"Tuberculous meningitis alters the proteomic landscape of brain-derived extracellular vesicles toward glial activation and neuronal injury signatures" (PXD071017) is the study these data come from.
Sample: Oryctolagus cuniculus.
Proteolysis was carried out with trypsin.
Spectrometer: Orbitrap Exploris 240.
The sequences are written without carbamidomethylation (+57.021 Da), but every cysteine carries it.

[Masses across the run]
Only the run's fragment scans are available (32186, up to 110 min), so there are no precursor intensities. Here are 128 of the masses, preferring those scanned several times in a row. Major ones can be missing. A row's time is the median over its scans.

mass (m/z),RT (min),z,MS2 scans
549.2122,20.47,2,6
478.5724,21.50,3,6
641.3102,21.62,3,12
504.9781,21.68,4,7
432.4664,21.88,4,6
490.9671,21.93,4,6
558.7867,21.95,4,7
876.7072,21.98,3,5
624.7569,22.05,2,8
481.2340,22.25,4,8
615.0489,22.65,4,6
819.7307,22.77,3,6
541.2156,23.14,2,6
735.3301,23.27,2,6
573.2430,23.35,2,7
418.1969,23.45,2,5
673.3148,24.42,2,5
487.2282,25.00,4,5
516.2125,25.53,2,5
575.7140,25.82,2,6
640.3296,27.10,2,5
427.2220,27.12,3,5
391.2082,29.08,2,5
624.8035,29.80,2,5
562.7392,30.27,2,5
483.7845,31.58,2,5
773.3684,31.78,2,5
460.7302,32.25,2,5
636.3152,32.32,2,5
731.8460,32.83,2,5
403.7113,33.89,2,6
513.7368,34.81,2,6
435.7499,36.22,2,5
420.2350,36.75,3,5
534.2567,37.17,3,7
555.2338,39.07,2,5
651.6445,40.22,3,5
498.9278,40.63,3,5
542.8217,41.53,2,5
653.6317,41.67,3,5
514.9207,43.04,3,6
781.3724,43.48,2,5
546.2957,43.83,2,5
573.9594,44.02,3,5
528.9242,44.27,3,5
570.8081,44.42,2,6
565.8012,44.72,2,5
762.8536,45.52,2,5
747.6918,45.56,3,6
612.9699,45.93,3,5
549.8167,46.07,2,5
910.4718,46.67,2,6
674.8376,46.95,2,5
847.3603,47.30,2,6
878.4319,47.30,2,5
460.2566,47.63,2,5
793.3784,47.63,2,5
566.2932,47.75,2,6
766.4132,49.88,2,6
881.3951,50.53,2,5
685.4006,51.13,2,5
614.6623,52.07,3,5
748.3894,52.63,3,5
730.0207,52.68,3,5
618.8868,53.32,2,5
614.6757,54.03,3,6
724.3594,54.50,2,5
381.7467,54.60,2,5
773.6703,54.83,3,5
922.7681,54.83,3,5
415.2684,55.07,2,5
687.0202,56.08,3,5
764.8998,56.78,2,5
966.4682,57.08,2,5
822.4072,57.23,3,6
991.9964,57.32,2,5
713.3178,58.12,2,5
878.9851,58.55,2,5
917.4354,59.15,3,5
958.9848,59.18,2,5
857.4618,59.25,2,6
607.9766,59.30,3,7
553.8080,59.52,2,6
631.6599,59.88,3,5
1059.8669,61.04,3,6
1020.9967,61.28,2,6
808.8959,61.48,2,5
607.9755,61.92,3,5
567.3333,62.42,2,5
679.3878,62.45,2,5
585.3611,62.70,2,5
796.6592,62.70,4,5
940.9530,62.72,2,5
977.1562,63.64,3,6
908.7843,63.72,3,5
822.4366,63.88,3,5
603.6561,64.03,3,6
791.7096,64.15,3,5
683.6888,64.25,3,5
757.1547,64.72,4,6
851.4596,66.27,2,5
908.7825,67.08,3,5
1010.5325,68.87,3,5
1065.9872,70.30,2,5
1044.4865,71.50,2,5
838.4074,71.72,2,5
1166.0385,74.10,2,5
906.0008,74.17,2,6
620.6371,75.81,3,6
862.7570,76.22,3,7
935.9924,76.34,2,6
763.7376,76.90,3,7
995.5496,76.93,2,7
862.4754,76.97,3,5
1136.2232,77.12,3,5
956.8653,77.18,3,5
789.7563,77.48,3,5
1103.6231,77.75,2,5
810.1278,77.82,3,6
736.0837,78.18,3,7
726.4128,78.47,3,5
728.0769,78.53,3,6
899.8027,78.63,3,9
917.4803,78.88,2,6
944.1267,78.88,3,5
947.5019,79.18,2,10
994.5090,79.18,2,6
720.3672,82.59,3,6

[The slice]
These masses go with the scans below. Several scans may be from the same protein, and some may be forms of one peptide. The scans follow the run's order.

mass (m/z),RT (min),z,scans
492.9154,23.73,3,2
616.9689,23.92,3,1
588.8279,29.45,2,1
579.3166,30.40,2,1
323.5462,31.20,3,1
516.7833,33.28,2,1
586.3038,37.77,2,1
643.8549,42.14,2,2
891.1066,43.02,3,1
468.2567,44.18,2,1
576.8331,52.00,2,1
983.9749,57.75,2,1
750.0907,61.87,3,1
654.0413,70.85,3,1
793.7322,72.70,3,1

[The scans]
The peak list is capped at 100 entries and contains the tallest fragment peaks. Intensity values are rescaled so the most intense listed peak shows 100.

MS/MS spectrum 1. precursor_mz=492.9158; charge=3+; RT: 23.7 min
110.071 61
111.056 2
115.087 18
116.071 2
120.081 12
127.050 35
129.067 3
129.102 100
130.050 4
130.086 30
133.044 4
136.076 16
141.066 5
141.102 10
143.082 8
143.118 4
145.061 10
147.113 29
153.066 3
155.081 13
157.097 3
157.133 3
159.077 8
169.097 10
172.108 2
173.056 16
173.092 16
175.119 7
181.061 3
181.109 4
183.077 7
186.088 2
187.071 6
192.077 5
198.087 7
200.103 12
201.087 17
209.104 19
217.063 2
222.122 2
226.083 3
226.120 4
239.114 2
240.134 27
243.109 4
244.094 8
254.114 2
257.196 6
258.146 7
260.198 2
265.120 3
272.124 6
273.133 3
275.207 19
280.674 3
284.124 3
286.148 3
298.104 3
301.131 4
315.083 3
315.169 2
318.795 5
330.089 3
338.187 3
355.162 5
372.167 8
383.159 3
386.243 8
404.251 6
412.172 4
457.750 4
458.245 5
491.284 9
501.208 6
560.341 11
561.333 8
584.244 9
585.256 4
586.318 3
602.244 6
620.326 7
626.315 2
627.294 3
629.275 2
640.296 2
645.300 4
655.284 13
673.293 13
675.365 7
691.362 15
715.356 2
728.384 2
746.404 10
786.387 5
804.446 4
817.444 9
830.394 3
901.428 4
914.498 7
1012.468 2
Possible identities:
* AHYETALAESEKK [99%]
Marked peaks: 129.102 is y1-H2O | 110.071 is imm(H) | 130.086 is y1-NH3 | 147.113 is y1 | 209.104 is b2 | 275.207 is y2 | 136.076 is imm(Y) | 691.362 is y6 | 655.284 is b6-H2O | 673.293 is b6 | 584.244 is b5-H2O | 491.284 is y4 | 386.243 is y3-H2O | 372.167 is b3 | 620.326 is y5 | 501.208 is b4 | 404.251 is y3 | 257.196 is y2-H2O | 181.109 is a2 | 645.300 is a6 | 804.446 is y7 | 626.315 is y11-NH3^2+

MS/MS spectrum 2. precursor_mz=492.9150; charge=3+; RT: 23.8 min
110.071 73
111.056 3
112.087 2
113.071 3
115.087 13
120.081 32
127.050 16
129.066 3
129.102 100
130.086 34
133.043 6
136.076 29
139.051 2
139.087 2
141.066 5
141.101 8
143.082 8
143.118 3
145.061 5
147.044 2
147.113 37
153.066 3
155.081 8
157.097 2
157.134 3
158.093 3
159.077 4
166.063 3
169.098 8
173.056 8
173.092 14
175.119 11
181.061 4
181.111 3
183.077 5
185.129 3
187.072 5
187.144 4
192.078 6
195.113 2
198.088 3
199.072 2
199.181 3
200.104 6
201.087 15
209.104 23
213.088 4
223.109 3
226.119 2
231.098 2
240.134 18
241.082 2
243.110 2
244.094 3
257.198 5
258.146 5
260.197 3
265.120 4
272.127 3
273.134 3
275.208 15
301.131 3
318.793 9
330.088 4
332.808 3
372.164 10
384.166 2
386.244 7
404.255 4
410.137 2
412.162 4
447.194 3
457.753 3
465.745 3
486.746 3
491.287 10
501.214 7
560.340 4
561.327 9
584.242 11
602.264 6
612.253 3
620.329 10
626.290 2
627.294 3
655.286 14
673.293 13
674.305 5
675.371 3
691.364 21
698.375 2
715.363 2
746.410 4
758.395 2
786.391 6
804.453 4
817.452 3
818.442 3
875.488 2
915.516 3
The same precursor as scan 1 and at about the same time. Recurring here: that scan's b6, y1, y2, y3, y4, y5, y6 and y7.
Possible identities:
* AHYETALAESEKK [99%]
Marked peaks: 129.102 is y1-H2O | 110.071 is imm(H) | 147.113 is y1 | 130.086 is y1-NH3 | 136.076 is imm(Y) | 209.104 is b2 | 691.364 is y6 | 240.134 is int(EK-H2O) | 201.087 is int(AE) | 275.208 is y2 | 173.092 is int(TA) | 655.286 is b6-H2O | 673.293 is b6 | 584.242 is b5-H2O | 372.164 is b3 | 620.329 is y5 | 491.287 is y4 | 155.081 is int(TA-H2O) | 386.244 is y3-H2O | 501.214 is b4 | 602.264 is b5 | 786.391 is b7 | 183.077 is int(AE-H2O) | 257.198 is y2-H2O | 258.146 is int(EK) | 213.088 is int(ET-H2O) | 804.453 is y7 | 404.255 is y3 | 157.134 is int(AL-CO) | 301.131 is int(HY) | 273.134 is int(HY-CO) | 181.111 is a2 | 185.129 is int(AL) | 231.098 is int(ET) | 875.488 is y8

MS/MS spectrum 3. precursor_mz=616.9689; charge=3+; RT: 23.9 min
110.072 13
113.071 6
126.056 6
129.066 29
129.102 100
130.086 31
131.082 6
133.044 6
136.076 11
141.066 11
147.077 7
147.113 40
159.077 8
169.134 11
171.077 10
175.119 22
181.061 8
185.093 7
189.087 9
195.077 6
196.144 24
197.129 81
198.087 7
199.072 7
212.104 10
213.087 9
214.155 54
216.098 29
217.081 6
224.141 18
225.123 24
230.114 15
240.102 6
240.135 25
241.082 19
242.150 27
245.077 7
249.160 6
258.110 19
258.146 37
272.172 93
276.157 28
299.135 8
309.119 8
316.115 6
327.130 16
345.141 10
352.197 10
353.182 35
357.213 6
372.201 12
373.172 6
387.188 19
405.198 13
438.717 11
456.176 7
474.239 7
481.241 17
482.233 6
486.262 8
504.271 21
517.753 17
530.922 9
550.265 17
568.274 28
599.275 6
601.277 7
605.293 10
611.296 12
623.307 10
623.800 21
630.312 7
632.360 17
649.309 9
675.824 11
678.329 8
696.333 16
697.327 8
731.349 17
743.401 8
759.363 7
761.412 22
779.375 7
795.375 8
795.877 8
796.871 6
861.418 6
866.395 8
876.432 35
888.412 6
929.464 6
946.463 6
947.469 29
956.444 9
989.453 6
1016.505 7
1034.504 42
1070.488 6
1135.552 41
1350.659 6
Possible identities:
* QLQESQTSADEKVEEK [99%]
Marked peaks: 129.102 is y1-H2O | 214.155 is a2 | 1034.504 is y9 | 1135.552 is y10 | 147.113 is y1 | 258.146 is y2-H2O | 876.432 is y7 | 353.182 is b3-NH3 | 130.086 is y1-NH3 | 947.469 is y8 | 216.098 is int(SQ) | 276.157 is y2 | 568.274 is y10^2+ | 242.150 is b2 | 225.123 is b2-NH3 | 761.412 is y6 | 504.271 is y4 | 623.800 is y11-NH3^2+ | 258.110 is int(QE) | 387.188 is y3-H2O | 224.141 is b2-H2O | 517.753 is y9^2+ | 731.349 is y13-H2O^2+ | 481.241 is b4-H2O | 632.360 is y5 | 327.130 is int(QES-H2O) | 696.333 is b6-H2O | 230.114 is int(QT) | 405.198 is y3 | 372.201 is y6-H2O^2+ | 611.296 is p-NH3^3+ | 675.824 is y12^2+ | 141.066 is int(SA-H2O) | 438.717 is y7^2+ | 171.077 is int(TS-H2O) | 212.104 is int(QT-H2O) | 345.141 is int(QES) | 352.197 is b3-H2O | 623.307 is y11-H2O^2+ | 189.087 is int(TS) | 956.444 is b9-NH3 | 159.077 is int(SA) | 486.262 is y4-H2O | 795.877 is y14-H2O^2+ iso1 | 795.375 is y14-H2O^2+ | 743.401 is y6-H2O | 697.327 is b6-NH3 | 245.077 is int(DE) | 198.087 is int(SQ-H2O) | 199.072 is int(ES-H2O) | 1016.505 is y9-H2O | 474.239 is y8^2+ | 316.115 is int(ADE) | 1070.488 is b10-H2O | 373.172 is int(DEK) | 1350.659 is y12 | 217.081 is int(ES) | 929.464 is y8-H2O | 357.213 is int(EKV) | 131.082 is int(SA-CO) | 482.233 is b4-NH3

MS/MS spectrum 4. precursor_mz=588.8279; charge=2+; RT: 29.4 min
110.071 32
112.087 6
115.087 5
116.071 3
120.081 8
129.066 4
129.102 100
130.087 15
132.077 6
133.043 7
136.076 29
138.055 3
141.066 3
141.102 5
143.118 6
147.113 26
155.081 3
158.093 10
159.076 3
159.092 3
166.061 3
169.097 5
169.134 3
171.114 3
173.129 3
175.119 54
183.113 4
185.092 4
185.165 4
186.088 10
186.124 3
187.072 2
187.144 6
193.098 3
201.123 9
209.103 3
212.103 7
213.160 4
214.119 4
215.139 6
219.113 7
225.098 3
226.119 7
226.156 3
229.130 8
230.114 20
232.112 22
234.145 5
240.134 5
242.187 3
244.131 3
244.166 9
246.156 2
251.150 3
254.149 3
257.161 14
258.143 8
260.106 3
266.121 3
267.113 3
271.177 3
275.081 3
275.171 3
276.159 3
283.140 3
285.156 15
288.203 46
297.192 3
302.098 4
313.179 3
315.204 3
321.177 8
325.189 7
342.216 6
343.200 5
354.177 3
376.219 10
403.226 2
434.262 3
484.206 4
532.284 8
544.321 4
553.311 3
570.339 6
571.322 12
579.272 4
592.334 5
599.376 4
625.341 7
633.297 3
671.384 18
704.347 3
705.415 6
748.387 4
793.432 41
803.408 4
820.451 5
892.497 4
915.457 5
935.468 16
Possible identities:
* LKDDLGTISSK [90%]
Marked peaks: 129.102 is y1-H2O | 147.113 is y1 | 935.468 is y9 | 130.087 is y1-NH3 | 532.284 is y10^2+ | 321.177 is y3 | 705.415 is y7 | 234.145 is y2 | 592.334 is y6 | 803.408 is y8-NH3 | 242.187 is b2 | 434.262 is y4

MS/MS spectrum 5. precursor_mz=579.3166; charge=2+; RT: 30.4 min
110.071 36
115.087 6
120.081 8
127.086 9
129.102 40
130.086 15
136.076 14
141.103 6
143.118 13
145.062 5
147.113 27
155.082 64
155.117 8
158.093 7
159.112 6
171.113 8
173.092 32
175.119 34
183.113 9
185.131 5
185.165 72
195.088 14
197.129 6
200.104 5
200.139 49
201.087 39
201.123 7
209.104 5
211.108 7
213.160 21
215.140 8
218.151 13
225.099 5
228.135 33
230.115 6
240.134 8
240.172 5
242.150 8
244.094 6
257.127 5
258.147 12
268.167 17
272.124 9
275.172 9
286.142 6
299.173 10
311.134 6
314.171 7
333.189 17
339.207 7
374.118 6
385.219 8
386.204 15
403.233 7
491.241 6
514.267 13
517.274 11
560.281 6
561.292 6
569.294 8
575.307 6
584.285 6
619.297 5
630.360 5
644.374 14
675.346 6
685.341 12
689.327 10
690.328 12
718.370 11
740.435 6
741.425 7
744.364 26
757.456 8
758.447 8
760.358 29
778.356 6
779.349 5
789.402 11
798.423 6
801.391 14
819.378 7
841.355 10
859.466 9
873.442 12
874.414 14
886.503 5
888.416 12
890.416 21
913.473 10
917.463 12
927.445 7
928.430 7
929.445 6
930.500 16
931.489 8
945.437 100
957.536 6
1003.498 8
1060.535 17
Possible identities:
* NLATQLNQQK [99%]
Marked peaks: 200.139 is a2 | 129.102 is y1-H2O | 228.135 is b2 | 147.113 is y1 | 930.500 is y8 | 130.086 is y1-NH3 | 386.204 is y3-NH3 | 258.147 is y2-NH3 | 517.274 is y4 | 299.173 is b3 | 913.473 is y8-NH3 | 275.172 is y2 | 859.466 is y7 | 385.219 is y3-H2O | 403.233 is y3 | 211.108 is b2-NH3 | 630.360 is y5

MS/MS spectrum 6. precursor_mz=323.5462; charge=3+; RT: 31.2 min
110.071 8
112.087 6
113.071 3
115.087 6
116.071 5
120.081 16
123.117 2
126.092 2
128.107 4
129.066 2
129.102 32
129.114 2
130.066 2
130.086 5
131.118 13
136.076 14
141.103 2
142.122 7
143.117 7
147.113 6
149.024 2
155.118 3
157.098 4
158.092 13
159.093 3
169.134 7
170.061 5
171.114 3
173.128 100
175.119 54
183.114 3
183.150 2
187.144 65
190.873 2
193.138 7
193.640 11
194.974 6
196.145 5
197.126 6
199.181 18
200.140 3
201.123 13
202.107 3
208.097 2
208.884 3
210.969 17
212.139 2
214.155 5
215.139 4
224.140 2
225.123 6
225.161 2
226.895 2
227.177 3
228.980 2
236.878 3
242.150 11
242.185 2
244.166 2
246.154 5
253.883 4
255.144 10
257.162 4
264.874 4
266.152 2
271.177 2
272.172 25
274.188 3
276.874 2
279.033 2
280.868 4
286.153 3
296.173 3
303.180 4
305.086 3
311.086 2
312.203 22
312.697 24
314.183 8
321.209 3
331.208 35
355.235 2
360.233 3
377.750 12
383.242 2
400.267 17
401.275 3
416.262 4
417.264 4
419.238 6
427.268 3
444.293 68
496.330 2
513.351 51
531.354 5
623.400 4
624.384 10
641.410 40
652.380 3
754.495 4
Possible identities:
* TIIQLKPR [99%]
Marked peaks: 187.144 is a2 | 175.119 is y1 | 513.351 is y4 | 641.410 is y5 | 272.172 is y2 | 312.697 is y5-NH3^2+ | 400.267 is y3 | 158.092 is y1-NH3 | 377.750 is y6^2+ | 624.384 is y5-NH3 | 255.144 is y2-NH3 | 112.087 is imm(R-NH3) | 197.126 is b2-H2O | 215.139 is b2 | 754.495 is y6 | 159.093 is y1-NH3 iso1 | 321.209 is y5^2+ | 355.235 is int(IIQ) | 129.114 is imm(R) | 383.242 is y3-NH3 | 496.330 is y4-NH3

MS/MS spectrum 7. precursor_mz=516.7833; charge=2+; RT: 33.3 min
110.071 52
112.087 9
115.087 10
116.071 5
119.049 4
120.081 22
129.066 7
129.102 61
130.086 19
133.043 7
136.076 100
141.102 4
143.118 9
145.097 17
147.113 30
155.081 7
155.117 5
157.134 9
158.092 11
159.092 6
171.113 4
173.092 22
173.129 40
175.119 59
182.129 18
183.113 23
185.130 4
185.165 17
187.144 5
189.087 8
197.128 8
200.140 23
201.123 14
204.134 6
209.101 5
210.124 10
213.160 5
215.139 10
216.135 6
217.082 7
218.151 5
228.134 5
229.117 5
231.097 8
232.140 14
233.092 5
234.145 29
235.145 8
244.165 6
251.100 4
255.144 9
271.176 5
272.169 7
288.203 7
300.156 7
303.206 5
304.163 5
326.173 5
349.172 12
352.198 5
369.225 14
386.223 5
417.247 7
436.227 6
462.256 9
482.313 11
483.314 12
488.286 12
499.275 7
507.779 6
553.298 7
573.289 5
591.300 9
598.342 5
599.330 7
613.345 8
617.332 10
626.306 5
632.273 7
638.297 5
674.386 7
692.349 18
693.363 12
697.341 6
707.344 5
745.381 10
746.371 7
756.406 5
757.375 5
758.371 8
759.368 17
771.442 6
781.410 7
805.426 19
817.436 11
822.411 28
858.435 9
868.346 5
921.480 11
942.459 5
Possible identities:
* QVLTEIDSK [99%]
Marked peaks: 129.102 is y1-H2O | 147.113 is y1 | 234.145 is y2 | 200.140 is a2 | 805.426 is y7 | 130.086 is y1-NH3 | 692.349 is y6 | 349.172 is y3 | 210.124 is b2-H2O | 462.256 is y4 | 591.300 is y5 | 781.410 is b7-H2O | 553.298 is b5-H2O | 507.779 is p-H2O^2+ | 216.135 is y2-H2O | 573.289 is y5-H2O | 228.134 is b2

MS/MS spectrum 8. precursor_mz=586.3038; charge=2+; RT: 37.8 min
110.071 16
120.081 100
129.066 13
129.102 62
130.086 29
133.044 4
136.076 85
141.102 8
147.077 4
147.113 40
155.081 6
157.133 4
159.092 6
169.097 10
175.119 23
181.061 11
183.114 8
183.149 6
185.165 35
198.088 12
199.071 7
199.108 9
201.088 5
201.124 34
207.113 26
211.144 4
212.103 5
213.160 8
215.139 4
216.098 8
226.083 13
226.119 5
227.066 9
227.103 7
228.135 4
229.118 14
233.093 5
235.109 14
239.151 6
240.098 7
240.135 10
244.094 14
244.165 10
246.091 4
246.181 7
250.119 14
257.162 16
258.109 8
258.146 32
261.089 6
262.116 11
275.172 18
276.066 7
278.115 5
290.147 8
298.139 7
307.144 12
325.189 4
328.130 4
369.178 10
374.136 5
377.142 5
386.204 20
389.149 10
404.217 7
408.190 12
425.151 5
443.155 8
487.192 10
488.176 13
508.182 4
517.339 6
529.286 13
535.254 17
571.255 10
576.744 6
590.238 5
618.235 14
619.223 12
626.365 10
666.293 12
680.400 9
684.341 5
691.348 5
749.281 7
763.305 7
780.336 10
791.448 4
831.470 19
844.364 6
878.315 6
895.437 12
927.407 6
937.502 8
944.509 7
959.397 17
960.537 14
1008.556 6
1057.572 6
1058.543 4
Possible identities:
* YAEQYSAIVK [99%]
Marked peaks: 136.076 is imm(Y) | 129.102 is y1-H2O | 147.113 is y1 | 130.086 is y1-NH3 | 207.113 is a2 | 235.109 is b2 | 680.400 is y6 | 937.502 is y8 | 246.181 is y2 | 517.339 is y5
Further peaks fit a co-eluting peptide: QDFNMMEQK [z=2] - 244.094 is b2 | 275.172 is y2 | 404.217 is y3 | 535.254 is y4 | 666.293 is y5 | 780.336 is y6 | 927.407 is y7

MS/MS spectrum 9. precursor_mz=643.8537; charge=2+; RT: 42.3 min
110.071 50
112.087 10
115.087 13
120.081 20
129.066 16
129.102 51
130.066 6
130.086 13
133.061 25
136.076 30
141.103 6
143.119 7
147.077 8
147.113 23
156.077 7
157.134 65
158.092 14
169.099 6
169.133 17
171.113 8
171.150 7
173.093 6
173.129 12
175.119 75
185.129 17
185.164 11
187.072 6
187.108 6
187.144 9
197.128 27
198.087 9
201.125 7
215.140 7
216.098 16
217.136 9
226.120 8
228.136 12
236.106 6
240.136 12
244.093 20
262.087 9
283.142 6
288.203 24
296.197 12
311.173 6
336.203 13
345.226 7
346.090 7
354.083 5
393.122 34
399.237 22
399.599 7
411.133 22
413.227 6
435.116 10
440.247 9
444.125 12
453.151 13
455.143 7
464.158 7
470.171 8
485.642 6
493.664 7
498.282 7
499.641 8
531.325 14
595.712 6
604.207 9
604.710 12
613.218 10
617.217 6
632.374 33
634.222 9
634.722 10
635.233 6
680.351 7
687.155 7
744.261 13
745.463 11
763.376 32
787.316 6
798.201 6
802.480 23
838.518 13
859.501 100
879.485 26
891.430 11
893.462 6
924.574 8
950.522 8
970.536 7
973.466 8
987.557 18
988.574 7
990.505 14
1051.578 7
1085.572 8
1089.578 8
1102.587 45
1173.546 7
Possible identities:
* VPVVQPSFGAER with an M+1 precursor [60%]
Marked peaks: 175.119 is y1 | 763.376 is y7 | 197.128 is b2 | 120.081 is imm(F) | 169.133 is a2 | 990.505 is y9 | 158.092 is y1-NH3 | 296.197 is b3 | 891.430 is y8 | 112.087 is imm(R-NH3) | 973.466 is y9-NH3 | 1089.578 is y10

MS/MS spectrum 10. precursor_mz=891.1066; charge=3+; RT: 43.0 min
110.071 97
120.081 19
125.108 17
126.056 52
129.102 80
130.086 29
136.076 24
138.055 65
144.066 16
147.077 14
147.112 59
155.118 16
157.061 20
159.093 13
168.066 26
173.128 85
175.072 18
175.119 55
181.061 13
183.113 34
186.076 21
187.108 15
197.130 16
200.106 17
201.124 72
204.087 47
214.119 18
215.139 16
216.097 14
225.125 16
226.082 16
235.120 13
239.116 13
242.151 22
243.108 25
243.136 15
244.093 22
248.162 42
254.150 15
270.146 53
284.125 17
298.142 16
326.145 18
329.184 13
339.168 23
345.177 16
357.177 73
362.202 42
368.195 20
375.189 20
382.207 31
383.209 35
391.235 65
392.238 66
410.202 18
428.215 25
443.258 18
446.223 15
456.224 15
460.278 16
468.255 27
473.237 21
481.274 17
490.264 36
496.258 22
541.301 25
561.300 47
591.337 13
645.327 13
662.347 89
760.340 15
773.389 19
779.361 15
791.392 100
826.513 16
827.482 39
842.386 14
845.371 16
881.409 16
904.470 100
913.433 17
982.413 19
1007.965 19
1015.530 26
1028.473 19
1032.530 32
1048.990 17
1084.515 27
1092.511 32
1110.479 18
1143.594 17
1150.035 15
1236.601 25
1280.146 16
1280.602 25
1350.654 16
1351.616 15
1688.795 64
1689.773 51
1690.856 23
Possible identities:
* LSSSLAVSTHPDAMNQQLETAQNTK [99%]
Marked peaks: 904.470 is y8 | 791.392 is y7 | 110.071 is imm(H) | 662.347 is y6 | 173.128 is a2 | 129.102 is y1-H2O | 357.177 is b4-H2O | 201.124 is b2 | 1688.795 is y15 | 147.112 is y1 | 270.146 is b3-H2O | 561.300 is y5 | 248.162 is y2 | 362.202 is y3 | 490.264 is y4 | 183.113 is b2-H2O | 1032.530 is y9 | 1092.511 is y20^2+ | 130.086 is y1-NH3 | 243.108 is int(NQ) | 541.301 is b6-H2O | 242.151 is int(QL) | 473.237 is y4-NH3 | 157.061 is int(SS-H2O) | 375.189 is b4 | 773.389 is y7-H2O | 326.145 is int(STH) | 175.072 is int(SS) | 284.125 is int(PDA) | 913.433 is y16^2+ | 215.139 is int(LE-CO) | 225.125 is int(LE-H2O) | 345.177 is y3-NH3 | 187.108 is int(VS) | 243.136 is int(LE) | 147.077 is int(SS-CO) | 216.097 is int(NT) | 239.116 is int(TH) | 645.327 is y6-NH3 | 235.120 is int(HP)

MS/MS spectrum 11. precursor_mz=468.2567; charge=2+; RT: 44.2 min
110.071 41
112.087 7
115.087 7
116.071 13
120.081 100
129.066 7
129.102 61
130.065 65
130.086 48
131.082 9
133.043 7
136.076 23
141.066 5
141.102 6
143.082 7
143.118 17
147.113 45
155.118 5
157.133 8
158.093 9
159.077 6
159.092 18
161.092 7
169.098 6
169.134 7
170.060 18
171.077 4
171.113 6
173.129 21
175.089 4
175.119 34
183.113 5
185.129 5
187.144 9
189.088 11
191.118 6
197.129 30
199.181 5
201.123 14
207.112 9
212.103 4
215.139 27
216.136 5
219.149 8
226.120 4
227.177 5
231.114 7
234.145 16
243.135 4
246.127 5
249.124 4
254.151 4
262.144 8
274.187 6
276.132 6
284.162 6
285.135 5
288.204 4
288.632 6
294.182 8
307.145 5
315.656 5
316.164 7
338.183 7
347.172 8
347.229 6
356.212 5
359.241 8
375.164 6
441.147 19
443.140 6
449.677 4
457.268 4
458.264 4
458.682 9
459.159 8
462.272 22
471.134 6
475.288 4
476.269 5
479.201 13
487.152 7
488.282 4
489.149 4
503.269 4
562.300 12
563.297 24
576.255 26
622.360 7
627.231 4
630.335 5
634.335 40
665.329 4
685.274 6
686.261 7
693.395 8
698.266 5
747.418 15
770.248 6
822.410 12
Possible identities:
* STIASLMGR [90%]
Marked peaks: 634.335 is y6 | 175.119 is y1 | 563.297 is y5 | 747.418 is y7 | 189.088 is b2 | 158.093 is y1-NH3 | 112.087 is imm(R-NH3) | 161.092 is a2 | 284.162 is b3-H2O | 476.269 is y4 | 171.077 is b2-H2O

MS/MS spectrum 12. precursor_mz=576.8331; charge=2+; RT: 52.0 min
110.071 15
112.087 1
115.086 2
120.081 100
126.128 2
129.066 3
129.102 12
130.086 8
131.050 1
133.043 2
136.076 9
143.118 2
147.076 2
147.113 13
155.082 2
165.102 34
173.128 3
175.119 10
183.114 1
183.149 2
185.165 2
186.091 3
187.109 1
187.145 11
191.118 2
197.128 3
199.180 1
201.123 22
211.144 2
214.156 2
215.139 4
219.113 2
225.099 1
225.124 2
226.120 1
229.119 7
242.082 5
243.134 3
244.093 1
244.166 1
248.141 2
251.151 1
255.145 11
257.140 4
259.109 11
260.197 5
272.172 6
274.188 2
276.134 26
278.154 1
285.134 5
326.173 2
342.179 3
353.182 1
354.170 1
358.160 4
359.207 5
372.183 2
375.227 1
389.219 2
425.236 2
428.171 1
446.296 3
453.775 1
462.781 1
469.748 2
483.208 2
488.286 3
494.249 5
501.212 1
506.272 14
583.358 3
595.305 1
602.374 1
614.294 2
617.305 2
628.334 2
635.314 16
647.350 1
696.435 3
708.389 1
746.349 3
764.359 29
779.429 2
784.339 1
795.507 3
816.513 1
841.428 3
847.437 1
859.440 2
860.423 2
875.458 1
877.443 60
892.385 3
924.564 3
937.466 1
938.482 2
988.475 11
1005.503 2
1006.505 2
Possible identities:
* DLEVLHSVLK [99%]
Marked peaks: 201.123 is a2 | 110.071 is imm(H) | 147.113 is y1 | 129.102 is y1-H2O | 130.086 is y1-NH3 | 229.119 is b2 | 260.197 is y2 | 358.160 is b3 | 924.564 is y8 | 696.435 is y6 | 583.358 is y5 | 795.507 is y7 | 446.296 is y4 | 875.458 is b8-H2O | 453.775 is y8-H2O^2+ | 462.781 is y8^2+
Further peaks fit a co-eluting peptide: FQLEEFSPR [z=2] - 175.119 is y1 | 272.172 is y2 | 276.134 is b2 | 359.207 is y3 | 389.219 is b3 | 506.272 is y4 | 635.314 is y5 | 764.359 is y6 | 877.443 is y7 | 1005.503 is y8

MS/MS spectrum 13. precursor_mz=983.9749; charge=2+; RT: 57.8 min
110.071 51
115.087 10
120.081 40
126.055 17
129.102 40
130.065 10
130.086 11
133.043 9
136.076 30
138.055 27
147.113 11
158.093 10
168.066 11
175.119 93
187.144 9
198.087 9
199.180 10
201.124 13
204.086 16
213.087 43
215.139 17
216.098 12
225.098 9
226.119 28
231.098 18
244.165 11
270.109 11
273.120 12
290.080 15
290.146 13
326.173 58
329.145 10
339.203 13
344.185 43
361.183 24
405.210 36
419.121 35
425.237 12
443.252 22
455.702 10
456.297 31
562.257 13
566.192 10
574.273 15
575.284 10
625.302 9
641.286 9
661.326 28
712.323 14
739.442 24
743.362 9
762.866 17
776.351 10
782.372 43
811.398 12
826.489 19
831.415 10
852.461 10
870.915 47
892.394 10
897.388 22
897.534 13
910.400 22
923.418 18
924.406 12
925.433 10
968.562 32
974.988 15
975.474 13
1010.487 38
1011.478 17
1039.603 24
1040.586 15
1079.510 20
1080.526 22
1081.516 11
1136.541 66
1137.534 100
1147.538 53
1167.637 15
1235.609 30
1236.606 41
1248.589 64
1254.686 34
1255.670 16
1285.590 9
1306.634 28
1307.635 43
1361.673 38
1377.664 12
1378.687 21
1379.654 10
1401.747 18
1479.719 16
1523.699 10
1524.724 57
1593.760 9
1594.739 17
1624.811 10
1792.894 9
Possible identities:
* CEEFFSQAAASPSVPALR [99%]
Marked peaks: 175.119 is y1 | 120.081 is imm(F) | 419.121 is b3 | 1254.686 is y13 | 968.562 is y10 | 456.297 is y4 | 739.442 is y7 | 1039.603 is y11 | 826.489 is y8 | 1401.747 is y14 | 290.080 is b2 | 1167.637 is y12 | 975.474 is p-NH3^2+ | 158.093 is y1-NH3 | 566.192 is b4 | 133.043 is a1
Further peaks fit a co-eluting peptide: GTGGVDTAAVGGVFDVSNADR [z=2] - 216.098 is b3 | 273.120 is b4 | 290.146 is y2 | 361.183 is y3 | 562.257 is y5 | 661.326 is y6 | 776.351 is y7 | 923.418 is y8 | 1079.510 is y10 | 1235.609 is y12 | 1306.634 is y13 | 1593.760 is y16

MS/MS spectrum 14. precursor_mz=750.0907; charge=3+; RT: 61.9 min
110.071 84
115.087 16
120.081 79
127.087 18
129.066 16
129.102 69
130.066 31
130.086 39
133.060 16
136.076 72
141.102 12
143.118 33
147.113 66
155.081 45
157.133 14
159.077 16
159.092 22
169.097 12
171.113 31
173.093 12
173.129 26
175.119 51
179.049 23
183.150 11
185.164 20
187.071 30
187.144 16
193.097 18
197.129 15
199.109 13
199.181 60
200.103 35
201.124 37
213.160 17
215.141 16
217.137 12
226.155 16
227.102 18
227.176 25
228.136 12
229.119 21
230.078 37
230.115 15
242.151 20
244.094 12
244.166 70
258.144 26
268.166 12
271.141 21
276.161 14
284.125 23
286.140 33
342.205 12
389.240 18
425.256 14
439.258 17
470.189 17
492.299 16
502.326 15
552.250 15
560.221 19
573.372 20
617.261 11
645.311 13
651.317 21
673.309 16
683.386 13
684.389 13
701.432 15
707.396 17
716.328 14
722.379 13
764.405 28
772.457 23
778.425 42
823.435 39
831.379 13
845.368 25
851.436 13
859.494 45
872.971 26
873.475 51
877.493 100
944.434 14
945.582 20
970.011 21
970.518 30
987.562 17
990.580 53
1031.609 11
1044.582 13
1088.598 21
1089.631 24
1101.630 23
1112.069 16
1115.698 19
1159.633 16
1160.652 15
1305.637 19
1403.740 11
Possible identities:
* IISQHQAVIVATQSAQALLEK [99%]
Marked peaks: 877.493 is b8 | 110.071 is imm(H) | 129.102 is y1-H2O | 147.113 is y1 | 199.181 is a2 | 990.580 is b9 | 859.494 is y8 | 778.425 is b7 | 130.086 is y1-NH3 | 130.066 is y2-NH3^2+ | 970.518 is y9-NH3 | 258.144 is y2-H2O | 227.176 is b2 | 1089.631 is b10 | 772.457 is y7 | 271.141 is int(AQA) | 1088.598 is y10 | 389.240 is y3 | 707.396 is b6 | 987.562 is y9 | 1159.633 is y11 | 701.432 is y6 | 502.326 is y4 | 684.389 is y6-NH3 | 342.205 is y6-H2O^2+

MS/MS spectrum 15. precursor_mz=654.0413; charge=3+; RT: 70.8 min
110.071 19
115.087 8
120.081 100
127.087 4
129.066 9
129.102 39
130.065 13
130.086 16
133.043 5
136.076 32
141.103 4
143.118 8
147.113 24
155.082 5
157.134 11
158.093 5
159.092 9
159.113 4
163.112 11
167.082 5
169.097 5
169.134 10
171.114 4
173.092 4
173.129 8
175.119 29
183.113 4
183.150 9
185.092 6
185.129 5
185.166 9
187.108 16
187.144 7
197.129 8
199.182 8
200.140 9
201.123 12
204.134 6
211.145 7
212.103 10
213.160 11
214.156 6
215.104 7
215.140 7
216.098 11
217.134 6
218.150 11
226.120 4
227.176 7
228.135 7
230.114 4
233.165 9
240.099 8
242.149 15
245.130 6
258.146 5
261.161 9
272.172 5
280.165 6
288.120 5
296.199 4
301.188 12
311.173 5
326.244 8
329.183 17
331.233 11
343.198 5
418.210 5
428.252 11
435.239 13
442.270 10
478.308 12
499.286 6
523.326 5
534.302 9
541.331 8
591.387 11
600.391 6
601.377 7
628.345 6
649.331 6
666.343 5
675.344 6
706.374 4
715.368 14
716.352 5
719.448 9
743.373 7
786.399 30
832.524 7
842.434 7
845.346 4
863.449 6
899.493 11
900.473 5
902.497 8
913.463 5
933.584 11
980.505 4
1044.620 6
Possible identities:
* KEQLSEALQTLQLFLAK [99%]
Marked peaks: 120.081 is imm(F) | 129.102 is y1-H2O | 786.399 is b7 | 147.113 is y1 | 329.183 is int(QLS) | 130.086 is y1-NH3 | 715.368 is b6 | 478.308 is y4 | 201.123 is y2-NH3 | 591.387 is y5 | 933.584 is y8 | 218.150 is y2 | 331.233 is y3 | 899.493 is b8 | 719.448 is y6 | 200.140 is y2-H2O | 832.524 is y7 | 185.092 is b3-NH3^2+ | 499.286 is b4 | 1044.620 is y9-NH3 | 311.173 is int(QLS-H2O) | 288.120 is int(SEA) | 258.146 is b2 | 343.198 is int(LQT) | 296.199 is y5^2+

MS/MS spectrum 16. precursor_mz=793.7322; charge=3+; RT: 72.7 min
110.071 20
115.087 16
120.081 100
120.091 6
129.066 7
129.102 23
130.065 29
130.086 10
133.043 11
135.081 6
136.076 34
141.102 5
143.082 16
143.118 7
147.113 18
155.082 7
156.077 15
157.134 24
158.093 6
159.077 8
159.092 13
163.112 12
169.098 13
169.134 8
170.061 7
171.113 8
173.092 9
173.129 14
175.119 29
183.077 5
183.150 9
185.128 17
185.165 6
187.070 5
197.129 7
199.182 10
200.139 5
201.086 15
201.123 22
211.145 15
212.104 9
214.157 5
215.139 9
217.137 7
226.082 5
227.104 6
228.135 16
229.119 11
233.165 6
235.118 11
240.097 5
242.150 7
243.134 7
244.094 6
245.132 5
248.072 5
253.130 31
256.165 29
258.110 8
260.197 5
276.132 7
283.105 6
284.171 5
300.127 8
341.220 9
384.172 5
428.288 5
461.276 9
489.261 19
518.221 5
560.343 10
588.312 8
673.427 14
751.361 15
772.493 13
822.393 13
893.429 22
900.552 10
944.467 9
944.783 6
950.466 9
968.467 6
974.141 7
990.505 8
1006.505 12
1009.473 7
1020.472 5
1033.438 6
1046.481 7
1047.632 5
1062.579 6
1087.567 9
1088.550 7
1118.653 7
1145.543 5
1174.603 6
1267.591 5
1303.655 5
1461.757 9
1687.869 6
Possible identities:
* EAVTSCQEQLDAFQVLVNSLK [99%]
Marked peaks: 120.081 is imm(F) | 129.102 is y1-H2O | 147.113 is y1 | 201.086 is b2 | 673.427 is y6 | 772.493 is y7 | 133.043 is imm(C(cam)) | 900.552 is y8 | 560.343 is y5 | 130.086 is y1-NH3 | 341.220 is int(QVL) | 461.276 is y4 | 173.092 is a2 | 1118.653 is y10 | 1033.438 is b9 | 260.197 is y2 | 1047.632 is y9 | 183.077 is b2-H2O

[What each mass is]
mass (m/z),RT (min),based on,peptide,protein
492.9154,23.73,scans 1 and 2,AHYETALAESEKK,DST
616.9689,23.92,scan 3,QLQESQTSADEKVEEK,DST
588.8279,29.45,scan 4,LKDDLGTISSK,DST
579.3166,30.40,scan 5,NLATQLNQQK,DST
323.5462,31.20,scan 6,TIIQLKPR,DST
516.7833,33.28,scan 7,QVLTEIDSK,DST
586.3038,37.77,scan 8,YAEQYSAIVK,DST
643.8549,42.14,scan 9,VPVVQPSFGAER with an M+1 precursor (uncertain),"DST, if the peptide is right"
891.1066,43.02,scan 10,LSSSLAVSTHPDAMNQQLETAQNTK,DST
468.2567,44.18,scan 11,STIASLMGR,DST
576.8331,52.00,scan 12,DLEVLHSVLK,DST
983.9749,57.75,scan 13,CEEFFSQAAASPSVPALR,DST
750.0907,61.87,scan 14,IISQHQAVIVATQSAQALLEK,DST
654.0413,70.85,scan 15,KEQLSEALQTLQLFLAK,DST
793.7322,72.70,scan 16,EAVTSCQEQLDAFQVLVNSLK,DST

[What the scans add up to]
- Scans 1, 2, 3, 4, 5, 6, 7, 8, 10, 11, 12, 13, 14, 15 and 16: 14 peptides of Dystonin (DST, G1T6S4). These scans cover residues 903-911, 914-921, 1160-1188, 1367-1376, 1395-1404, 1526-1542, 1576-1591, 1815-1835, 1857-1869, 2278-2287, 2324-2344, 2556-2564 and 2718-2742 of its 5538 residues. Scan 9 may belong here too.